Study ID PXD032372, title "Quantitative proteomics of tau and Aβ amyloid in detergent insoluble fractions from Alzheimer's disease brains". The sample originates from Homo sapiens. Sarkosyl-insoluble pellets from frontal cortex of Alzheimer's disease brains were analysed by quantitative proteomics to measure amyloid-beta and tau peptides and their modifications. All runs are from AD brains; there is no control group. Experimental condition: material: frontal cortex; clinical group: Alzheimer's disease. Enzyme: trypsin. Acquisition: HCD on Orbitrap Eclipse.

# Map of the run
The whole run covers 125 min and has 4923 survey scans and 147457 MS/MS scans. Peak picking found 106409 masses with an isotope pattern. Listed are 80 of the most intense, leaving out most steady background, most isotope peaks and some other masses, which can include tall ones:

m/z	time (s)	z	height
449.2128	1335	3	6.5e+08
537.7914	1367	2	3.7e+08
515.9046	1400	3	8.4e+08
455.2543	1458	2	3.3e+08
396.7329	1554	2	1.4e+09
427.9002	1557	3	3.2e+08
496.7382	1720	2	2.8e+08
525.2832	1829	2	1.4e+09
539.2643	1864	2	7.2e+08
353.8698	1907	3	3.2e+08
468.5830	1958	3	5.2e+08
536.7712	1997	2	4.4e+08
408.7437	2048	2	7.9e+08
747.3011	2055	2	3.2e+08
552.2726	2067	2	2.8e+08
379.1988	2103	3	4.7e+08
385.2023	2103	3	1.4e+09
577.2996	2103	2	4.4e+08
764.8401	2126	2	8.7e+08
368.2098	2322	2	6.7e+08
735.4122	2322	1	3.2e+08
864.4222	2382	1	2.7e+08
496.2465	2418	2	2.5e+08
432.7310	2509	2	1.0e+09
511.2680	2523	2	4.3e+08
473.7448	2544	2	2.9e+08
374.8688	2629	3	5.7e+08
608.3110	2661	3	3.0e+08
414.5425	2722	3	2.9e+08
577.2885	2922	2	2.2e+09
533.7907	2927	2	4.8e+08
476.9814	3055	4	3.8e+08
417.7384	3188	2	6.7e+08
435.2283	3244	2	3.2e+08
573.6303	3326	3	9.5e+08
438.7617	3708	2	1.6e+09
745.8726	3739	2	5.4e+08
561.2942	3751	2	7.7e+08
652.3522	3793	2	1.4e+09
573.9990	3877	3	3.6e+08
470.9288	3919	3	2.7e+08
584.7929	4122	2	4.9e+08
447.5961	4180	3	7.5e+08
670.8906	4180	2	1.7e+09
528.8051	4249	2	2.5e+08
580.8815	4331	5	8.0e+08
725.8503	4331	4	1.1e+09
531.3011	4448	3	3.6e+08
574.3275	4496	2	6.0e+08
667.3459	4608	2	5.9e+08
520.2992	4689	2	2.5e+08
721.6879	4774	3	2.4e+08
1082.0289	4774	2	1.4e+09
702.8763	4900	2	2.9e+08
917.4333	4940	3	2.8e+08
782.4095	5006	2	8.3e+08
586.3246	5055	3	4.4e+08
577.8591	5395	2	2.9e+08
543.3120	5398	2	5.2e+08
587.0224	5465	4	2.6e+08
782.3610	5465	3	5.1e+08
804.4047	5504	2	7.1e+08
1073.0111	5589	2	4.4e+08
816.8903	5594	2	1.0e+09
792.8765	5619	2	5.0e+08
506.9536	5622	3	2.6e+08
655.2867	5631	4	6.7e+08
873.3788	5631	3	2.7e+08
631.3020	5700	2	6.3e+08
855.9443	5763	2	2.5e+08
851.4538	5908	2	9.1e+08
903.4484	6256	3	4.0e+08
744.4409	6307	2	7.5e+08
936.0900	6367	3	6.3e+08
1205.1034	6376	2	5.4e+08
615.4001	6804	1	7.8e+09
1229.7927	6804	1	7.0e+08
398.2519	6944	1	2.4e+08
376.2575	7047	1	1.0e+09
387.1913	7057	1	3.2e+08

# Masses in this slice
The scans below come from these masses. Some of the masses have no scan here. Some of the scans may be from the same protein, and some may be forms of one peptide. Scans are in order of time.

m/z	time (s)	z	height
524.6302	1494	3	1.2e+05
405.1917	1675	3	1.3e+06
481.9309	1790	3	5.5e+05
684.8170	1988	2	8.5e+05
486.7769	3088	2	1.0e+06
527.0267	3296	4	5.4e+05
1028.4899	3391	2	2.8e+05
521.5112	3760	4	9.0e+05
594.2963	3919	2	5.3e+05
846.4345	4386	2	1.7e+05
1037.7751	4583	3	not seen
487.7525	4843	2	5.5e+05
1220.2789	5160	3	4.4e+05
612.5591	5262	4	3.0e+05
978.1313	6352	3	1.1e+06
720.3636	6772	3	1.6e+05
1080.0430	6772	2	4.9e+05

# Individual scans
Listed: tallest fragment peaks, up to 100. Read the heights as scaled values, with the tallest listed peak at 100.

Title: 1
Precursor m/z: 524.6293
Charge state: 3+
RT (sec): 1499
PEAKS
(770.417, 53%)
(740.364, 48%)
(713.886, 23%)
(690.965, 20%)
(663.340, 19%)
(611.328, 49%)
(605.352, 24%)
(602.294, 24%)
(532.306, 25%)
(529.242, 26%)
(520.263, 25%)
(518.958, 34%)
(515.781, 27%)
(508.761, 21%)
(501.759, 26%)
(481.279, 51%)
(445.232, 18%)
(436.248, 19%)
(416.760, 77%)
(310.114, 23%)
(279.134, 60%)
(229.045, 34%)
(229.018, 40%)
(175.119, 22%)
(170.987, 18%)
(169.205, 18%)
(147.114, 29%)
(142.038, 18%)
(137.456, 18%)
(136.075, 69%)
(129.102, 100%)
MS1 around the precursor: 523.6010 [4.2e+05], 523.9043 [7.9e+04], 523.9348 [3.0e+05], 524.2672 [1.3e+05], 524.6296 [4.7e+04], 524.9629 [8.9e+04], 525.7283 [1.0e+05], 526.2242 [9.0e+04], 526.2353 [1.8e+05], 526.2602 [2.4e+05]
Top hit: KGRPGDEPLPRPPR, low
From: SHC-transforming protein 3 (SHC3, Q92529), if the peptide is right
Explained peaks: y1 = 175.119; y7^2 = 416.760; y8^2 = 481.279; prec-17^3 = 518.958; y5-17 = 605.352; b6 = 611.328; y13-17^2 = 713.886; b7 = 740.364

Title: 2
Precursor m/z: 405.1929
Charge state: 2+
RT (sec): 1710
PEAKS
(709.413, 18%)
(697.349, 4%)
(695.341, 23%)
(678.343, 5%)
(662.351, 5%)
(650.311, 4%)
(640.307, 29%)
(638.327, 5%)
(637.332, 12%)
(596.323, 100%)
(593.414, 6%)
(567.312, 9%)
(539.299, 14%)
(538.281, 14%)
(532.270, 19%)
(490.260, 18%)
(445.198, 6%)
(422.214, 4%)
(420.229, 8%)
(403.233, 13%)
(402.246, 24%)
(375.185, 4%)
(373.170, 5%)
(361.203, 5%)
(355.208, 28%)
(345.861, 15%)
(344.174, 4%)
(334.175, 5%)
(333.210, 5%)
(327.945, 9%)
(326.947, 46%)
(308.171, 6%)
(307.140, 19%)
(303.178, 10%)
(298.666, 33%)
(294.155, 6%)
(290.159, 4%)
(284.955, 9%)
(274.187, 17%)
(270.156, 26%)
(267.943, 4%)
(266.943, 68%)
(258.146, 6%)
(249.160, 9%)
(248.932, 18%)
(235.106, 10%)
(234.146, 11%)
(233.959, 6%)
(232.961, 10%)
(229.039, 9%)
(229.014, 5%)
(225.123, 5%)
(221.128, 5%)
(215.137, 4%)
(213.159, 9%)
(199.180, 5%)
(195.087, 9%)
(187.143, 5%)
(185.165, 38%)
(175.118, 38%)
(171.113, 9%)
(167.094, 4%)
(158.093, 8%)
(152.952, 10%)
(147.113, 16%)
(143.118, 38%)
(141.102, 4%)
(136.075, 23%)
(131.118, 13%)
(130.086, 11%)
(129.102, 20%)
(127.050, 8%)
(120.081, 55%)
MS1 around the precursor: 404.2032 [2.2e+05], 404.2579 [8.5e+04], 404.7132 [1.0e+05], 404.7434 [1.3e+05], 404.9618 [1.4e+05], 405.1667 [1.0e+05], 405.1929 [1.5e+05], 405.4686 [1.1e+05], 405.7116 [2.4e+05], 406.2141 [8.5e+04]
Top hit: GDFSEVR, fairly high
From: Protein adenylyltransferase SelO, mitochondrial (SELENOO, Q9BVL4)
Explained peaks: F immonium = 120.081; y1-17 = 158.093; y1 = 175.118; y2 = 274.187; y3 = 403.233; y4 = 490.260; y5 = 637.332

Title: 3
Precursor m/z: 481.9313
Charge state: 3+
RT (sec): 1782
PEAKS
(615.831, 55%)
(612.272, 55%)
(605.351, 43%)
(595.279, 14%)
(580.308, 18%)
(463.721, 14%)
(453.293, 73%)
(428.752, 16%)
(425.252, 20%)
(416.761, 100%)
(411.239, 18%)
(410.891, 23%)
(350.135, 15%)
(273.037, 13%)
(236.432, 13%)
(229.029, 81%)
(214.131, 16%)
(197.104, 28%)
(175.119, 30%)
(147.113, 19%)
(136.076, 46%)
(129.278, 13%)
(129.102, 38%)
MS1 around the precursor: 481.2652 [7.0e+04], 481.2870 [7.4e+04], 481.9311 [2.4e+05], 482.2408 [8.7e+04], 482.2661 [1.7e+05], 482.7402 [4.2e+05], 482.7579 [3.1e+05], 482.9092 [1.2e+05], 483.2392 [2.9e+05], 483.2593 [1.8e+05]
Top hit: GRPGDEPLPRPPR, fairly high
From: SHC-transforming protein 3 (SHC3, Q92529)
Explained peaks: y1 = 175.119; b2-17 = 197.104; b2 = 214.131; y11^3 = 410.891; y7^2 = 416.761; y5-17 = 605.351; b6 = 612.272; y11^2 = 615.831

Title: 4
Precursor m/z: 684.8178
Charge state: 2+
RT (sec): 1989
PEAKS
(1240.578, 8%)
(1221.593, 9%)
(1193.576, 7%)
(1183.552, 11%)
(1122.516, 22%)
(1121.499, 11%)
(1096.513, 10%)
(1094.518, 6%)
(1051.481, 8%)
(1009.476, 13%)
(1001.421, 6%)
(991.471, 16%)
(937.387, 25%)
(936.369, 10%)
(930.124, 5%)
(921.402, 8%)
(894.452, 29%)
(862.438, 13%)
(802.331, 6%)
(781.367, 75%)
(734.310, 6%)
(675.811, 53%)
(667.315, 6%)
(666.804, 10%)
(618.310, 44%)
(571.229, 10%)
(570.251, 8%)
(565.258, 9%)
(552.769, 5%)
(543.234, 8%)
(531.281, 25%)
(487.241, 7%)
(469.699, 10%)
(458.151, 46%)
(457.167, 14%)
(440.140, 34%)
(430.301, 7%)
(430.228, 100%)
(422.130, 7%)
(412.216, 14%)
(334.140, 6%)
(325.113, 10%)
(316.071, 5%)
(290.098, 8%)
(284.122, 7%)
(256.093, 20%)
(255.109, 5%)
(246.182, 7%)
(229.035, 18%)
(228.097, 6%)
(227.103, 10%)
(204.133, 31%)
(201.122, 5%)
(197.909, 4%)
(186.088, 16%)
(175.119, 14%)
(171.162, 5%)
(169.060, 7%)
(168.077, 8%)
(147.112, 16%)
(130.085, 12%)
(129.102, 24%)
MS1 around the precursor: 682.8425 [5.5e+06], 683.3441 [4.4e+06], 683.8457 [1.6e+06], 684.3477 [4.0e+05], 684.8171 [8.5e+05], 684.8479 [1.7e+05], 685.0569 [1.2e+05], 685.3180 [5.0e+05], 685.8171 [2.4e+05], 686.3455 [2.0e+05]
Top hit: QGSSDIYSTPEGK, high
From: SHC-transforming protein 3 (SHC3, Q92529)
Explained peaks: y1-18 = 129.102; y1-17 = 130.085; y1 = 147.112; b2-18 = 168.077; b2-17 = 169.060; b2 = 186.088; y2 = 204.133; internal-PE = 227.103; b3-18 = 255.109; b3-17 = 256.093; internal-PEG = 284.122; internal-SSD = 290.098; y4-18 = 412.216; y4 = 430.228; b5-18 = 457.167; b5-17 = 458.151; y5 = 531.281; b6-18 = 570.251; b6-17 = 571.229; y6 = 618.310; prec-18^2 = 675.811; b7-17 = 734.310; y7 = 781.367; y8 = 894.452; b9-18 = 921.402; y9-18 = 991.471; y9 = 1009.476; y10 = 1096.513; y11 = 1183.552; y12 = 1240.578

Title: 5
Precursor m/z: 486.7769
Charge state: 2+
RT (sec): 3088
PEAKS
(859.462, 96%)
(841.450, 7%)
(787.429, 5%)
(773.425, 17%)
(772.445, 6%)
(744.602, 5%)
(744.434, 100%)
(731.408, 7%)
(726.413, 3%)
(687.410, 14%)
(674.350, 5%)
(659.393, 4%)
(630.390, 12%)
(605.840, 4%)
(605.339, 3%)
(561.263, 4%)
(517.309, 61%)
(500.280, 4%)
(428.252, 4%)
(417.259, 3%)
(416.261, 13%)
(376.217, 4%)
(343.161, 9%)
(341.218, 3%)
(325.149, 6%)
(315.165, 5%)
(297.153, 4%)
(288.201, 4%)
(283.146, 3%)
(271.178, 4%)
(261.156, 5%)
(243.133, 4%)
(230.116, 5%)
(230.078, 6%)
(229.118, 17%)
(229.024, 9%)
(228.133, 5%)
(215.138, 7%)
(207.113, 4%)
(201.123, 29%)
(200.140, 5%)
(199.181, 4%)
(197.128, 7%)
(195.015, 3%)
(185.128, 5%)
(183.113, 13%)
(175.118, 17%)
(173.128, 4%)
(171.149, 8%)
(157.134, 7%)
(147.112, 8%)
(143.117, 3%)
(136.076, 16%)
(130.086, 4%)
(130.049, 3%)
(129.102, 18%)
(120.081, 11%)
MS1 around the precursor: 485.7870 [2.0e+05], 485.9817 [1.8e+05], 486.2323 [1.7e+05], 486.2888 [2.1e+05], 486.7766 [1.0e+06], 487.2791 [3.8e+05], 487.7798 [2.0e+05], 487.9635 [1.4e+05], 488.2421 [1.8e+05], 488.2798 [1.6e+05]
Top hit: IDGGITGALR, high
From: Chromodomain-helicase-DNA-binding protein 3 (CHD3, Q12873)
Explained peaks: internal-AL-28 = 157.134; y1 = 175.118; internal-AL = 185.128; internal-IT-18 = 197.128; a2 = 201.123; internal-IT = 215.138; internal-GGI = 228.133; b2 = 229.118; internal-DGG = 230.078; y2-17 = 271.178; y2 = 288.201; a4 = 315.165; b4-18 = 325.149; b4 = 343.161; y4 = 416.261; y5-17 = 500.280; y5 = 517.309; y6 = 630.390; y7 = 687.410; y8 = 744.434; y9-18 = 841.450; y9 = 859.462

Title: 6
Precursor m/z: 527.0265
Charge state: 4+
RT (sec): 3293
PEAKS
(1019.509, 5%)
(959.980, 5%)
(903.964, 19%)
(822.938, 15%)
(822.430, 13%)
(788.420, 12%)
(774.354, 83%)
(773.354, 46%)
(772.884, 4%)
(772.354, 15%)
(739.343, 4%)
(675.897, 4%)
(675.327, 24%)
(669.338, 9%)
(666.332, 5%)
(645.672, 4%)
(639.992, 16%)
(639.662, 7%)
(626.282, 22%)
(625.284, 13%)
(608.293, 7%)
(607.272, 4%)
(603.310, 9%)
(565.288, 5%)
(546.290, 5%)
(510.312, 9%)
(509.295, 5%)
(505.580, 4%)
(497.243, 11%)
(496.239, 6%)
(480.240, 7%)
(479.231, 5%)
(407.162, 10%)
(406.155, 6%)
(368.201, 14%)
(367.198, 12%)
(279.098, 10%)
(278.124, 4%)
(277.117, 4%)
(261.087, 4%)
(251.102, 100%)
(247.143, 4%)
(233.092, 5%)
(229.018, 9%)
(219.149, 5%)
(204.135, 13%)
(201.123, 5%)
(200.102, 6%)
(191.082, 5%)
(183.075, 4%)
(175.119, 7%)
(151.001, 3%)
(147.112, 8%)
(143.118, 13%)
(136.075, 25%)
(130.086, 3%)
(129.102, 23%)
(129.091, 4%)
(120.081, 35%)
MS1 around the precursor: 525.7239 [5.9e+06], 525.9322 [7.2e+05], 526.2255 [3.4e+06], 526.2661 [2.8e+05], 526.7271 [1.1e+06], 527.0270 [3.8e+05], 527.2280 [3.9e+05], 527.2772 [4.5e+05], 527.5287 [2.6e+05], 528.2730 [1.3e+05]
Top hit: VAQYVVREEDKIEEIER, high
From: Chromodomain-helicase-DNA-binding protein 3 (CHD3, Q12873)
Explained peaks: Y immonium = 136.075; a2 = 143.118; y1 = 175.119; y4 = 546.290; y15^3 = 645.672; y16^3 = 669.338; y5 = 675.327; y12^2 = 772.884; y6 = 788.420; y13^2 = 822.430; y13^2 M+1 = 822.938; y14^2 = 903.964
Likely co-fragmented peptide: DYFEEYGK [z=2] - y1 = 147.112; y2 = 204.135; b2 = 279.098; y3 = 367.198; y4 = 496.239; y5 = 625.284; y6 = 772.354

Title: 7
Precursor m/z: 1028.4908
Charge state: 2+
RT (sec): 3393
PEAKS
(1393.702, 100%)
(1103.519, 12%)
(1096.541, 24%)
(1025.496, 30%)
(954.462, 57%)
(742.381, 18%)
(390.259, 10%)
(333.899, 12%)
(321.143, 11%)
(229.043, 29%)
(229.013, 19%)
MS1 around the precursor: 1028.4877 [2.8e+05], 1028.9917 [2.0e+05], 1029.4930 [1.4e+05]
Top hit: LSGSC[Carbamidomethyl]SAPSLAAPDGSAPSAPR, low
From: SHC-transforming protein 3 (SHC3, Q92529), if the peptide is right
Explained peaks: y8 = 742.381; y10 = 954.462; y11 = 1025.496; y12 = 1096.541; y15 = 1393.702

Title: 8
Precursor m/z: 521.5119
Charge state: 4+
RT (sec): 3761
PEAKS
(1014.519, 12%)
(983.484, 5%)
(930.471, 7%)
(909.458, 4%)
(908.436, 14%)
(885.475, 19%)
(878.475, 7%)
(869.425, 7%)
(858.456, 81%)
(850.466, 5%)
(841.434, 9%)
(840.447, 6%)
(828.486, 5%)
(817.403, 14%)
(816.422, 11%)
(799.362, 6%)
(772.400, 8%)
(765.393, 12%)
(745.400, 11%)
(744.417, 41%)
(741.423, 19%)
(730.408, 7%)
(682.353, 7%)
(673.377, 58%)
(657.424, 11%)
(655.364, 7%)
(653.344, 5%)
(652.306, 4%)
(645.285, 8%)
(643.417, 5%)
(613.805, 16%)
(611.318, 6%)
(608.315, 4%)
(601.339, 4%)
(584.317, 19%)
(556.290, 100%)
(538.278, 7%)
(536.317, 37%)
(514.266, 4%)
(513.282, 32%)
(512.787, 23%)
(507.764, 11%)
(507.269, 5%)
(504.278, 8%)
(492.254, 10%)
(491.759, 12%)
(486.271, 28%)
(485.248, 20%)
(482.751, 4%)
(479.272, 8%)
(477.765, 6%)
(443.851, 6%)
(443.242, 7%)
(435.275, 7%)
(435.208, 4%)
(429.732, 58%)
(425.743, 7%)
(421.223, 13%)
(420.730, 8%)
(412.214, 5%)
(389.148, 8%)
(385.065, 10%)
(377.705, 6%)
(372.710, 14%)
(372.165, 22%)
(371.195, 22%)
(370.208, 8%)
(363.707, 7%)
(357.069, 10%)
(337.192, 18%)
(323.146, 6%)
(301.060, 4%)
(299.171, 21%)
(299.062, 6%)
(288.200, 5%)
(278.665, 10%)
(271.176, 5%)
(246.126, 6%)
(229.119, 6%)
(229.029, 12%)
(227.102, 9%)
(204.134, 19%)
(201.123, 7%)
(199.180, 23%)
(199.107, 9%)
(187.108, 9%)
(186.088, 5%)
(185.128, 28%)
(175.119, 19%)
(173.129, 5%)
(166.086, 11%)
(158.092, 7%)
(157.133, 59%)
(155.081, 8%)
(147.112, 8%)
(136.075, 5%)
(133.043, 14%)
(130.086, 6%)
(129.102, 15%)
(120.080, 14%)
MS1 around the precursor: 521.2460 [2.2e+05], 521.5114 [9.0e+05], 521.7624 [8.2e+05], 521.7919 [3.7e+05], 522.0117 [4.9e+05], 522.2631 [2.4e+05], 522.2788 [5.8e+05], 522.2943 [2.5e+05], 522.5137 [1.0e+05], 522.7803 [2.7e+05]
Top hit: AYHLVC[Carbamidomethyl]LDPELDRAPEGK, high
From: Chromodomain-helicase-DNA-binding protein 3 (CHD3, Q12873)
Explained peaks: y1-18 = 129.102; y1-17 = 130.086; C(cam) immonium = 133.043; Y immonium = 136.075; y1 = 147.112; y2-17 = 187.108; y2 = 204.134; y10^3 = 371.195; b3 = 372.165; internal-C[Carbamidomethyl]LD = 389.148; y4-18 = 412.214; y8^2 = 443.242; b4 = 485.248; internal-LVC[Carbamidomethyl]L = 486.271; y9^2 = 507.764; internal-YHLV = 513.282; y10^2 = 556.290; b5 = 584.317; internal-PELDR = 611.318; y11^2 = 613.805; internal-PELDRA = 682.353; y7 = 772.400; y8 = 885.475; y9 = 1014.519

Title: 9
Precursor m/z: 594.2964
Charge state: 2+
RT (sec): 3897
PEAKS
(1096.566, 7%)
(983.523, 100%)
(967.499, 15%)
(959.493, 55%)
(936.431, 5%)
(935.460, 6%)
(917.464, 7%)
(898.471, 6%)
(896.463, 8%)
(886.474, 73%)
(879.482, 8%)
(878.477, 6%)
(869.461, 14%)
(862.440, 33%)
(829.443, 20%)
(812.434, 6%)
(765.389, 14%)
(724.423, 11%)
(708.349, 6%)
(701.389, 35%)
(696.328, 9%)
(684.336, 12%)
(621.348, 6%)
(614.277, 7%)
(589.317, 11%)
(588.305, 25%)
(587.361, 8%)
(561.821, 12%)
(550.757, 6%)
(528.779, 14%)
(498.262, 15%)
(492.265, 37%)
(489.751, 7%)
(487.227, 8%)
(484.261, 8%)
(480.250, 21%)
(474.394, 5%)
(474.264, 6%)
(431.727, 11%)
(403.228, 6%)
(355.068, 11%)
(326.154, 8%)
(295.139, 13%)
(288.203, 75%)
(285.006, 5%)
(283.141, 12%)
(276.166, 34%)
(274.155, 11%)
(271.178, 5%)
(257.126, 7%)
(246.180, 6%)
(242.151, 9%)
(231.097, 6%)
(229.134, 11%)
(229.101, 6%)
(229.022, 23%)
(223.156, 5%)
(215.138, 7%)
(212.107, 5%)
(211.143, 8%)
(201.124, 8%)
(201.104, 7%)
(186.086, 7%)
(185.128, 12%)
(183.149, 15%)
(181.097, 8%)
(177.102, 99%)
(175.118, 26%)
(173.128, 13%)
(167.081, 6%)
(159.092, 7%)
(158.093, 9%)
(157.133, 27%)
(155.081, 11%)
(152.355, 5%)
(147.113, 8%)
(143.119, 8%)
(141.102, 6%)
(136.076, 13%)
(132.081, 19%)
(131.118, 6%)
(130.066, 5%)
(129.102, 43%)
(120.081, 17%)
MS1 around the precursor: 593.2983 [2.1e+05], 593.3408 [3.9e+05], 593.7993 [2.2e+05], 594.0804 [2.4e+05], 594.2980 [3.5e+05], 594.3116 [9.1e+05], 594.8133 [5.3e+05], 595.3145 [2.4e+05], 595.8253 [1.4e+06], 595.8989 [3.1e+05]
Top hit: MPPPGGFLDTR, high
From: SHC-transforming protein 3 (SHC3, Q92529)
Explained peaks: F immonium = 120.081; y1-17 = 158.093; y1 = 175.118; a2 = 201.104; b2 = 229.101; y2 = 276.166; b3 = 326.154; y8^2 = 431.727; y9^2 = 480.250; y10^2 = 528.779; y7 = 765.389; y8 = 862.440; y9 = 959.493

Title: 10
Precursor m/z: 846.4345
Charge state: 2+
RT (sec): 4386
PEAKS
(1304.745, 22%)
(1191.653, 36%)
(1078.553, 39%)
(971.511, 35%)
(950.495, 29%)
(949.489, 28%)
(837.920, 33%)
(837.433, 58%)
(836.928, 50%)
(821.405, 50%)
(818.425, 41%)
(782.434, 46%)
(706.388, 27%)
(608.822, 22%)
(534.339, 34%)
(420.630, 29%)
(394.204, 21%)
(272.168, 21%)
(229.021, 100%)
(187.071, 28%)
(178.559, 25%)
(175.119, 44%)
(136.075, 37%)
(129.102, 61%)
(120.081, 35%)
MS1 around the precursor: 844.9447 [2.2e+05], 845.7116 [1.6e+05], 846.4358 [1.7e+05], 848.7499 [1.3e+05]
Top hit: EAEGLLEKDGDFLVR isolated at M+1, high
From: SHC-transforming protein 3 (SHC3, Q92529)
Explained peaks: F immonium = 120.081; y1 = 175.119; internal-EG = 187.071; y4 = 534.339; y6 = 706.388; prec-18^2 = 836.928; prec-18^2 M+1 = 837.433; y9 = 1078.553

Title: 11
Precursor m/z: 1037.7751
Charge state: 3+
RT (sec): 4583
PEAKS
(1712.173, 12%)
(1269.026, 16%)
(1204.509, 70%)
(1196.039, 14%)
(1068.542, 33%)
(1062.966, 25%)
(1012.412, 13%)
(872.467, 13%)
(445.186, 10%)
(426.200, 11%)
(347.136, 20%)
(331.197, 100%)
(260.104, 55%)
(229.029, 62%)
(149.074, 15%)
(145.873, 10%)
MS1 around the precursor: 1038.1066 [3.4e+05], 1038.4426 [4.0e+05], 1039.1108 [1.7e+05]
Top hit: MQSLDEPWTEEEGDGSDHPYYNSIPSK, fairly high
From: SHC-transforming protein 3 (SHC3, Q92529)
Explained peaks: b2 = 260.104; y3 = 331.197; b3 = 347.136; internal-SLDE = 445.186; y18^2 = 1012.412; y19^2 = 1062.966; y9 = 1068.542; y21^2 = 1204.509; y22^2 = 1269.026

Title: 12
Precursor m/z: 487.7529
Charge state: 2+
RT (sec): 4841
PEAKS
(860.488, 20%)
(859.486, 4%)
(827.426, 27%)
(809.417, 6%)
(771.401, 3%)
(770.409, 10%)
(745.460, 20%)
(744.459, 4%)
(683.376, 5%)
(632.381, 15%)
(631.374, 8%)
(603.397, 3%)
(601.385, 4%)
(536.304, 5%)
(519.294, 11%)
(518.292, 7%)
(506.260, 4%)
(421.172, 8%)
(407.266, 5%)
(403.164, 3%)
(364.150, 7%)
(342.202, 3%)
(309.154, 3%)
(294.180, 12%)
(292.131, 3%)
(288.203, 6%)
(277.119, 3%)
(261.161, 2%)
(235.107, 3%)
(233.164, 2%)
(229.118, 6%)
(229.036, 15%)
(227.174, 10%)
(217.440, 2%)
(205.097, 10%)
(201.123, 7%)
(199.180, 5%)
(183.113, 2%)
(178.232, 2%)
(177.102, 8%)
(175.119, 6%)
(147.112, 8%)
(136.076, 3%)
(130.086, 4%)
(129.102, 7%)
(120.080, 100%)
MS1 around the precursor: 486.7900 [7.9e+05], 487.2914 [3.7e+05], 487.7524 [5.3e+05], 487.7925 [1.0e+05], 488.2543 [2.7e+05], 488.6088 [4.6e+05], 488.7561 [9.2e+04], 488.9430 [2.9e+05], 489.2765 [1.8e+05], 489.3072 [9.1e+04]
Top hit: FGSFEIFK, high
From: Protein adenylyltransferase SelO, mitochondrial (SELENOO, Q9BVL4)
Explained peaks: F immonium = 120.080; y1-18 = 129.102; y1-17 = 130.086; y1 = 147.112; a2 = 177.102; b2 = 205.097; internal-IF-28 = 233.164; internal-SF = 235.107; internal-IF = 261.161; internal-FE = 277.119; b3 = 292.131; y2 = 294.180; internal-SFE = 364.150; y3 = 407.266; internal-GSFE = 421.172; y4-18 = 518.292; y4 = 536.304; y5 = 683.376; y6 = 770.409; y7-18 = 809.417; y7 = 827.426
Likely co-fragmented peptide: IDILTELR [z=2] - y1 = 175.119; b2 = 229.118; y2 = 288.203; b3 = 342.202; y5 = 631.374; y6 = 744.459; y7 = 859.486

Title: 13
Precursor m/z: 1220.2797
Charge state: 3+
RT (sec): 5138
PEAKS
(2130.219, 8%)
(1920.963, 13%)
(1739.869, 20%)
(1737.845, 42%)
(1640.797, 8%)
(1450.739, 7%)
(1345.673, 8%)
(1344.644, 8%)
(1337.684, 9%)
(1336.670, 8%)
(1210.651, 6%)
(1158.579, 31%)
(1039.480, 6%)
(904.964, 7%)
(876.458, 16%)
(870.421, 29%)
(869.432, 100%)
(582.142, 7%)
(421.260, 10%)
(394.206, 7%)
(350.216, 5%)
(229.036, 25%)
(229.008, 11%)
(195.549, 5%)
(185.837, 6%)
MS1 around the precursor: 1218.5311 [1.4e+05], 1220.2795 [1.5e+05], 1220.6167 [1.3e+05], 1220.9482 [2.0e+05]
Top hit: LHVAPTGEAPTYVNTQQIPPQAWPAAVSSAESSPR isolated at M+1, fairly high
From: SHC-transforming protein 3 (SHC3, Q92529)
Explained peaks: b3 = 350.216; b8-18^2 = 394.206; b4 = 421.260; y17^2 = 869.432; b9 = 876.458; y12 = 1158.579; b13 = 1336.670; b13 M+1 = 1337.684; y13 = 1344.644; b14 = 1450.739; y16 = 1640.797; y17 = 1737.845; b18 = 1920.963

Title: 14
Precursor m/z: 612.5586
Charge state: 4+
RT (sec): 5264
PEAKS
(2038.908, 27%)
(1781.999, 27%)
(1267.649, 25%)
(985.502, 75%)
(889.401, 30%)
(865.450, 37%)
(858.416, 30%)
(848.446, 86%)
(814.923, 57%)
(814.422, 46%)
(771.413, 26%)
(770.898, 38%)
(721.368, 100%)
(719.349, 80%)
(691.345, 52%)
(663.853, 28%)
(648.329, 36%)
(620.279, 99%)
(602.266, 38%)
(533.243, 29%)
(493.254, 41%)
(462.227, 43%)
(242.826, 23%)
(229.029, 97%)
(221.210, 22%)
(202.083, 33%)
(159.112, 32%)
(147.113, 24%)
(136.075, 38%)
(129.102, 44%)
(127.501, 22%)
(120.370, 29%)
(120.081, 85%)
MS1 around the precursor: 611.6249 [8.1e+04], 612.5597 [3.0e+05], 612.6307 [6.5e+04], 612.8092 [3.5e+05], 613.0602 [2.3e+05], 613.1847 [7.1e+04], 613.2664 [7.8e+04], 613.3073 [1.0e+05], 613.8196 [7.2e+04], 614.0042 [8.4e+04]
Top hit: FRNDSVTSVDDLLHSLSVSGGGGK, high
From: SHC-transforming protein 3 (SHC3, Q92529)
Explained peaks: F immonium = 120.081; y1-18 = 129.102; y1 = 147.113; internal-SGG = 202.083; y6 = 462.227; y11^2 = 493.254; b4 = 533.243; b5-18 = 602.266; b5 = 620.279; y8 = 648.329; y14^2 = 663.853; b6 = 719.349; y15^2 = 721.368; y16^2 = 770.898; y17^2 = 814.422; y17^2 M+1 = 814.923; y10 = 848.446; y11 = 985.502

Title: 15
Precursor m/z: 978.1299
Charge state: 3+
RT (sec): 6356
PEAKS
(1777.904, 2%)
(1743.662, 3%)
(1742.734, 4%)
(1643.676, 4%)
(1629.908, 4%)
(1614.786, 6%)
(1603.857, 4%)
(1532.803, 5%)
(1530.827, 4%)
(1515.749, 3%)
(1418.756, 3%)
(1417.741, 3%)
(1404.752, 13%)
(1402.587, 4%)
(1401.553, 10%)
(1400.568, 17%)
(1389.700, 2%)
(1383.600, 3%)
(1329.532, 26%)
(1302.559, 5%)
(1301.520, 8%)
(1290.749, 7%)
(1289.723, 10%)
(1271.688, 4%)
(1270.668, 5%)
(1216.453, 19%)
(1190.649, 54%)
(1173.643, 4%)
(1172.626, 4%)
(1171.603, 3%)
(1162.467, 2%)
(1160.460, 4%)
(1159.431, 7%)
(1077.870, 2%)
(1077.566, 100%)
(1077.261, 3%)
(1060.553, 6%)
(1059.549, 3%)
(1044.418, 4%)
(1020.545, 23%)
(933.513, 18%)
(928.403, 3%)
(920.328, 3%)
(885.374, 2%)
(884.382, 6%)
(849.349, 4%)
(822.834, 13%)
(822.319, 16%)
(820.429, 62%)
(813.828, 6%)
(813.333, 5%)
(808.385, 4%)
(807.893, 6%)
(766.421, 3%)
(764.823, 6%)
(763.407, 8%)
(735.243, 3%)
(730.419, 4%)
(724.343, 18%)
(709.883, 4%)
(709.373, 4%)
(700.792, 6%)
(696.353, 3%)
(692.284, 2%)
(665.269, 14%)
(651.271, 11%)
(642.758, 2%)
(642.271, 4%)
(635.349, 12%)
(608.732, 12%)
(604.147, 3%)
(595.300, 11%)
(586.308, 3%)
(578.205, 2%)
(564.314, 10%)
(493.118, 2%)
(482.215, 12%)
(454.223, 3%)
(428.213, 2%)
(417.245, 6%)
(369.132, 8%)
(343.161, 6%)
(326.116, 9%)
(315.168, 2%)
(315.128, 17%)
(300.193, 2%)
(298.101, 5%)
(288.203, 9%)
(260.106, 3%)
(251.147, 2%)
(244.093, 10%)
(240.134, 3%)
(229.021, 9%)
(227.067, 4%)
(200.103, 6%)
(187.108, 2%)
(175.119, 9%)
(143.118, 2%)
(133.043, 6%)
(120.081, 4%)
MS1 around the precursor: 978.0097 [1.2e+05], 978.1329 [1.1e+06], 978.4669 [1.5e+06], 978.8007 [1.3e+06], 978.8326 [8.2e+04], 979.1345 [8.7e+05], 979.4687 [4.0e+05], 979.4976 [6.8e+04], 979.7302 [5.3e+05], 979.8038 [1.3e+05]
Top hit: AC[Carbamidomethyl]HILEC[Carbamidomethyl]C[Carbamidomethyl]DGLAQDVIGSIGQAFELR, high
From: SHC-transforming protein 3 (SHC3, Q92529)
Explained peaks: F immonium = 120.081; C(cam) immonium = 133.043; y1 = 175.119; internal-AQ = 200.103; internal-QD = 244.093; y2 = 288.203; internal-AQD = 315.128; internal-GSIG = 315.168; internal-QDV = 343.161; b3 = 369.132; y3 = 417.245; internal-LAQD = 428.213; a4 = 454.223; b4 = 482.215; internal-C[Carbamidomethyl]C[Carbamidomethyl]DG = 493.118; y4 = 564.314; b5 = 595.300; b10^2 = 608.732; y5 = 635.349; b11^2 = 665.269; a6 = 696.353; b12^2 = 700.792; b6 = 724.343; y6 = 763.407; b13^2 = 764.823; b14-18^2 = 813.333; b14-17^2 = 813.828; y7 = 820.429; b7 = 884.382; b16^2 = 928.403; y8 = 933.513; y9 = 1020.545; b8 = 1044.418; y10-18 = 1059.549; y10-17 = 1060.553; y10 = 1077.566; b9 = 1159.431; y11-18 = 1172.626; y11 = 1190.649; b10 = 1216.453; y12-18 = 1271.688; y12 = 1289.723; b11 = 1329.532; b12 = 1400.568; y13 = 1404.752; y14 = 1532.803; y15 = 1603.857; b14 = 1643.676; b15 = 1742.734

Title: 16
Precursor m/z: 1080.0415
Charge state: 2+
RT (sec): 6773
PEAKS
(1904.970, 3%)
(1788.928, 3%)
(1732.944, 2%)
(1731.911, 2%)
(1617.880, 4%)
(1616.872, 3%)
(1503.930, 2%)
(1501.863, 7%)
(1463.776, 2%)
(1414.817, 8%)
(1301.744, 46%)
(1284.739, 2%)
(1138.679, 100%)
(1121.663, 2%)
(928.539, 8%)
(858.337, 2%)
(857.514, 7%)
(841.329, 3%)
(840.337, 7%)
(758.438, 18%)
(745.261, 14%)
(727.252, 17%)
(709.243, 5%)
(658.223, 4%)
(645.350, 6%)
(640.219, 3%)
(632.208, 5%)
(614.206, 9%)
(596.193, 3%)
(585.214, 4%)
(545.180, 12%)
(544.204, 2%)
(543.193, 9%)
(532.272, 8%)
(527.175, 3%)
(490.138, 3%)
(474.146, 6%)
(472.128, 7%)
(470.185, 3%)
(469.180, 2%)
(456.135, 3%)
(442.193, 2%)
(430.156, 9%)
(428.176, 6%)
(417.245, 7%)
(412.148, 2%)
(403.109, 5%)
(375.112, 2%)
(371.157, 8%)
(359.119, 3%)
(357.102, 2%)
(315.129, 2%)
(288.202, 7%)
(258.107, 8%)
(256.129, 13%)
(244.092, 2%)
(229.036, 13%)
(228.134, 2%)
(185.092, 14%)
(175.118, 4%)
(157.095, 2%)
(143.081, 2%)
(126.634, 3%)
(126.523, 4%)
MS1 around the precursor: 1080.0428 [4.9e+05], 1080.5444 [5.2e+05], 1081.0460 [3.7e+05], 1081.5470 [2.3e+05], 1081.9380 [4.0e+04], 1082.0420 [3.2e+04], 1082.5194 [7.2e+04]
Top hit: [Acetyl]-AAADGDDSLYPIAVLIDELR, high
From: Serine/threonine-protein phosphatase 2A 65 kDa regulatory subunit A alpha isoform (PPP2R1A, P30153)
Explained peaks: internal-AA = 143.081; a2 = 157.095; y1 = 175.118; b2 = 185.092; a3 = 228.134; internal-ADG = 244.092; b3 = 256.129; internal-AAD = 258.107; y2 = 288.202; internal-AADG = 315.129; internal-ADGD = 359.119; b4 = 371.157; internal-GDDS = 375.112; internal-DGDD = 403.109; y3 = 417.245; b5 = 428.176; y4 = 532.272; b7-18 = 640.219; y5 = 645.350; b7 = 658.223; b8-18 = 727.252; b8 = 745.261; y6 = 758.438; b9-18 = 840.337; y7 = 857.514; b9 = 858.337; y8 = 928.539; y10-17 = 1121.663; y10 = 1138.679; y11 = 1301.744; y12 = 1414.817; y13 = 1501.863; y14 = 1616.872; y14 M+1 = 1617.880; y15 = 1731.911; y16 = 1788.928

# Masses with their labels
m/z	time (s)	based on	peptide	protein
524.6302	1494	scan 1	KGRPGDEPLPRPPR (uncertain)	SHC3, if the peptide is right
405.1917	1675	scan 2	GDFSEVR	SELENOO
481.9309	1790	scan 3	GRPGDEPLPRPPR	SHC3
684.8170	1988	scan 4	QGSSDIYSTPEGK	SHC3
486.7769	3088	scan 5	IDGGITGALR	CHD3
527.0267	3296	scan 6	VAQYVVREEDKIEEIER	CHD3
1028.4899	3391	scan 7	LSGSC[Carbamidomethyl]SAPSLAAPDGSAPSAPR (uncertain)	SHC3, if the peptide is right
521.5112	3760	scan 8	AYHLVC[Carbamidomethyl]LDPELDRAPEGK	CHD3
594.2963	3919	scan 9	MPPPGGFLDTR	SHC3
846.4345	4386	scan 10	EAEGLLEKDGDFLVR isolated at M+1	SHC3
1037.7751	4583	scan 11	MQSLDEPWTEEEGDGSDHPYYNSIPSK	SHC3
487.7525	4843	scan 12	FGSFEIFK	SELENOO
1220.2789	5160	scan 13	LHVAPTGEAPTYVNTQQIPPQAWPAAVSSAESSPR isolated at M+1	SHC3
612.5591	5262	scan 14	FRNDSVTSVDDLLHSLSVSGGGGK	SHC3
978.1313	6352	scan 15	AC[Carbamidomethyl]HILEC[Carbamidomethyl]C[Carbamidomethyl]DGLAQDVIGSIGQAFELR	SHC3
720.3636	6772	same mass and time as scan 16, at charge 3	[Acetyl]-AAADGDDSLYPIAVLIDELR	PPP2R1A
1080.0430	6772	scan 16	[Acetyl]-AAADGDDSLYPIAVLIDELR	PPP2R1A

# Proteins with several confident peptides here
- Scans 2 and 12: 2 peptides of Protein adenylyltransferase SelO, mitochondrial (SELENOO, Q9BVL4). These scans cover residues 254-261 and 611-617 of its 669 residues.
- Scans 3, 4, 9, 10, 11, 13, 14 and 15: 8 peptides of SHC-transforming protein 3 (SHC3, Q92529). These scans cover residues 10-33, 127-139, 279-304, 322-359, 400-447 and 508-522 of its 594 residues. Scans 1 and 7 may belong here too.
- Scans 5, 6 and 8: 3 peptides of Chromodomain-helicase-DNA-binding protein 3 (CHD3, Q12873). These scans cover residues 400-417, 1106-1115 and 1288-1304 of its 2000 residues.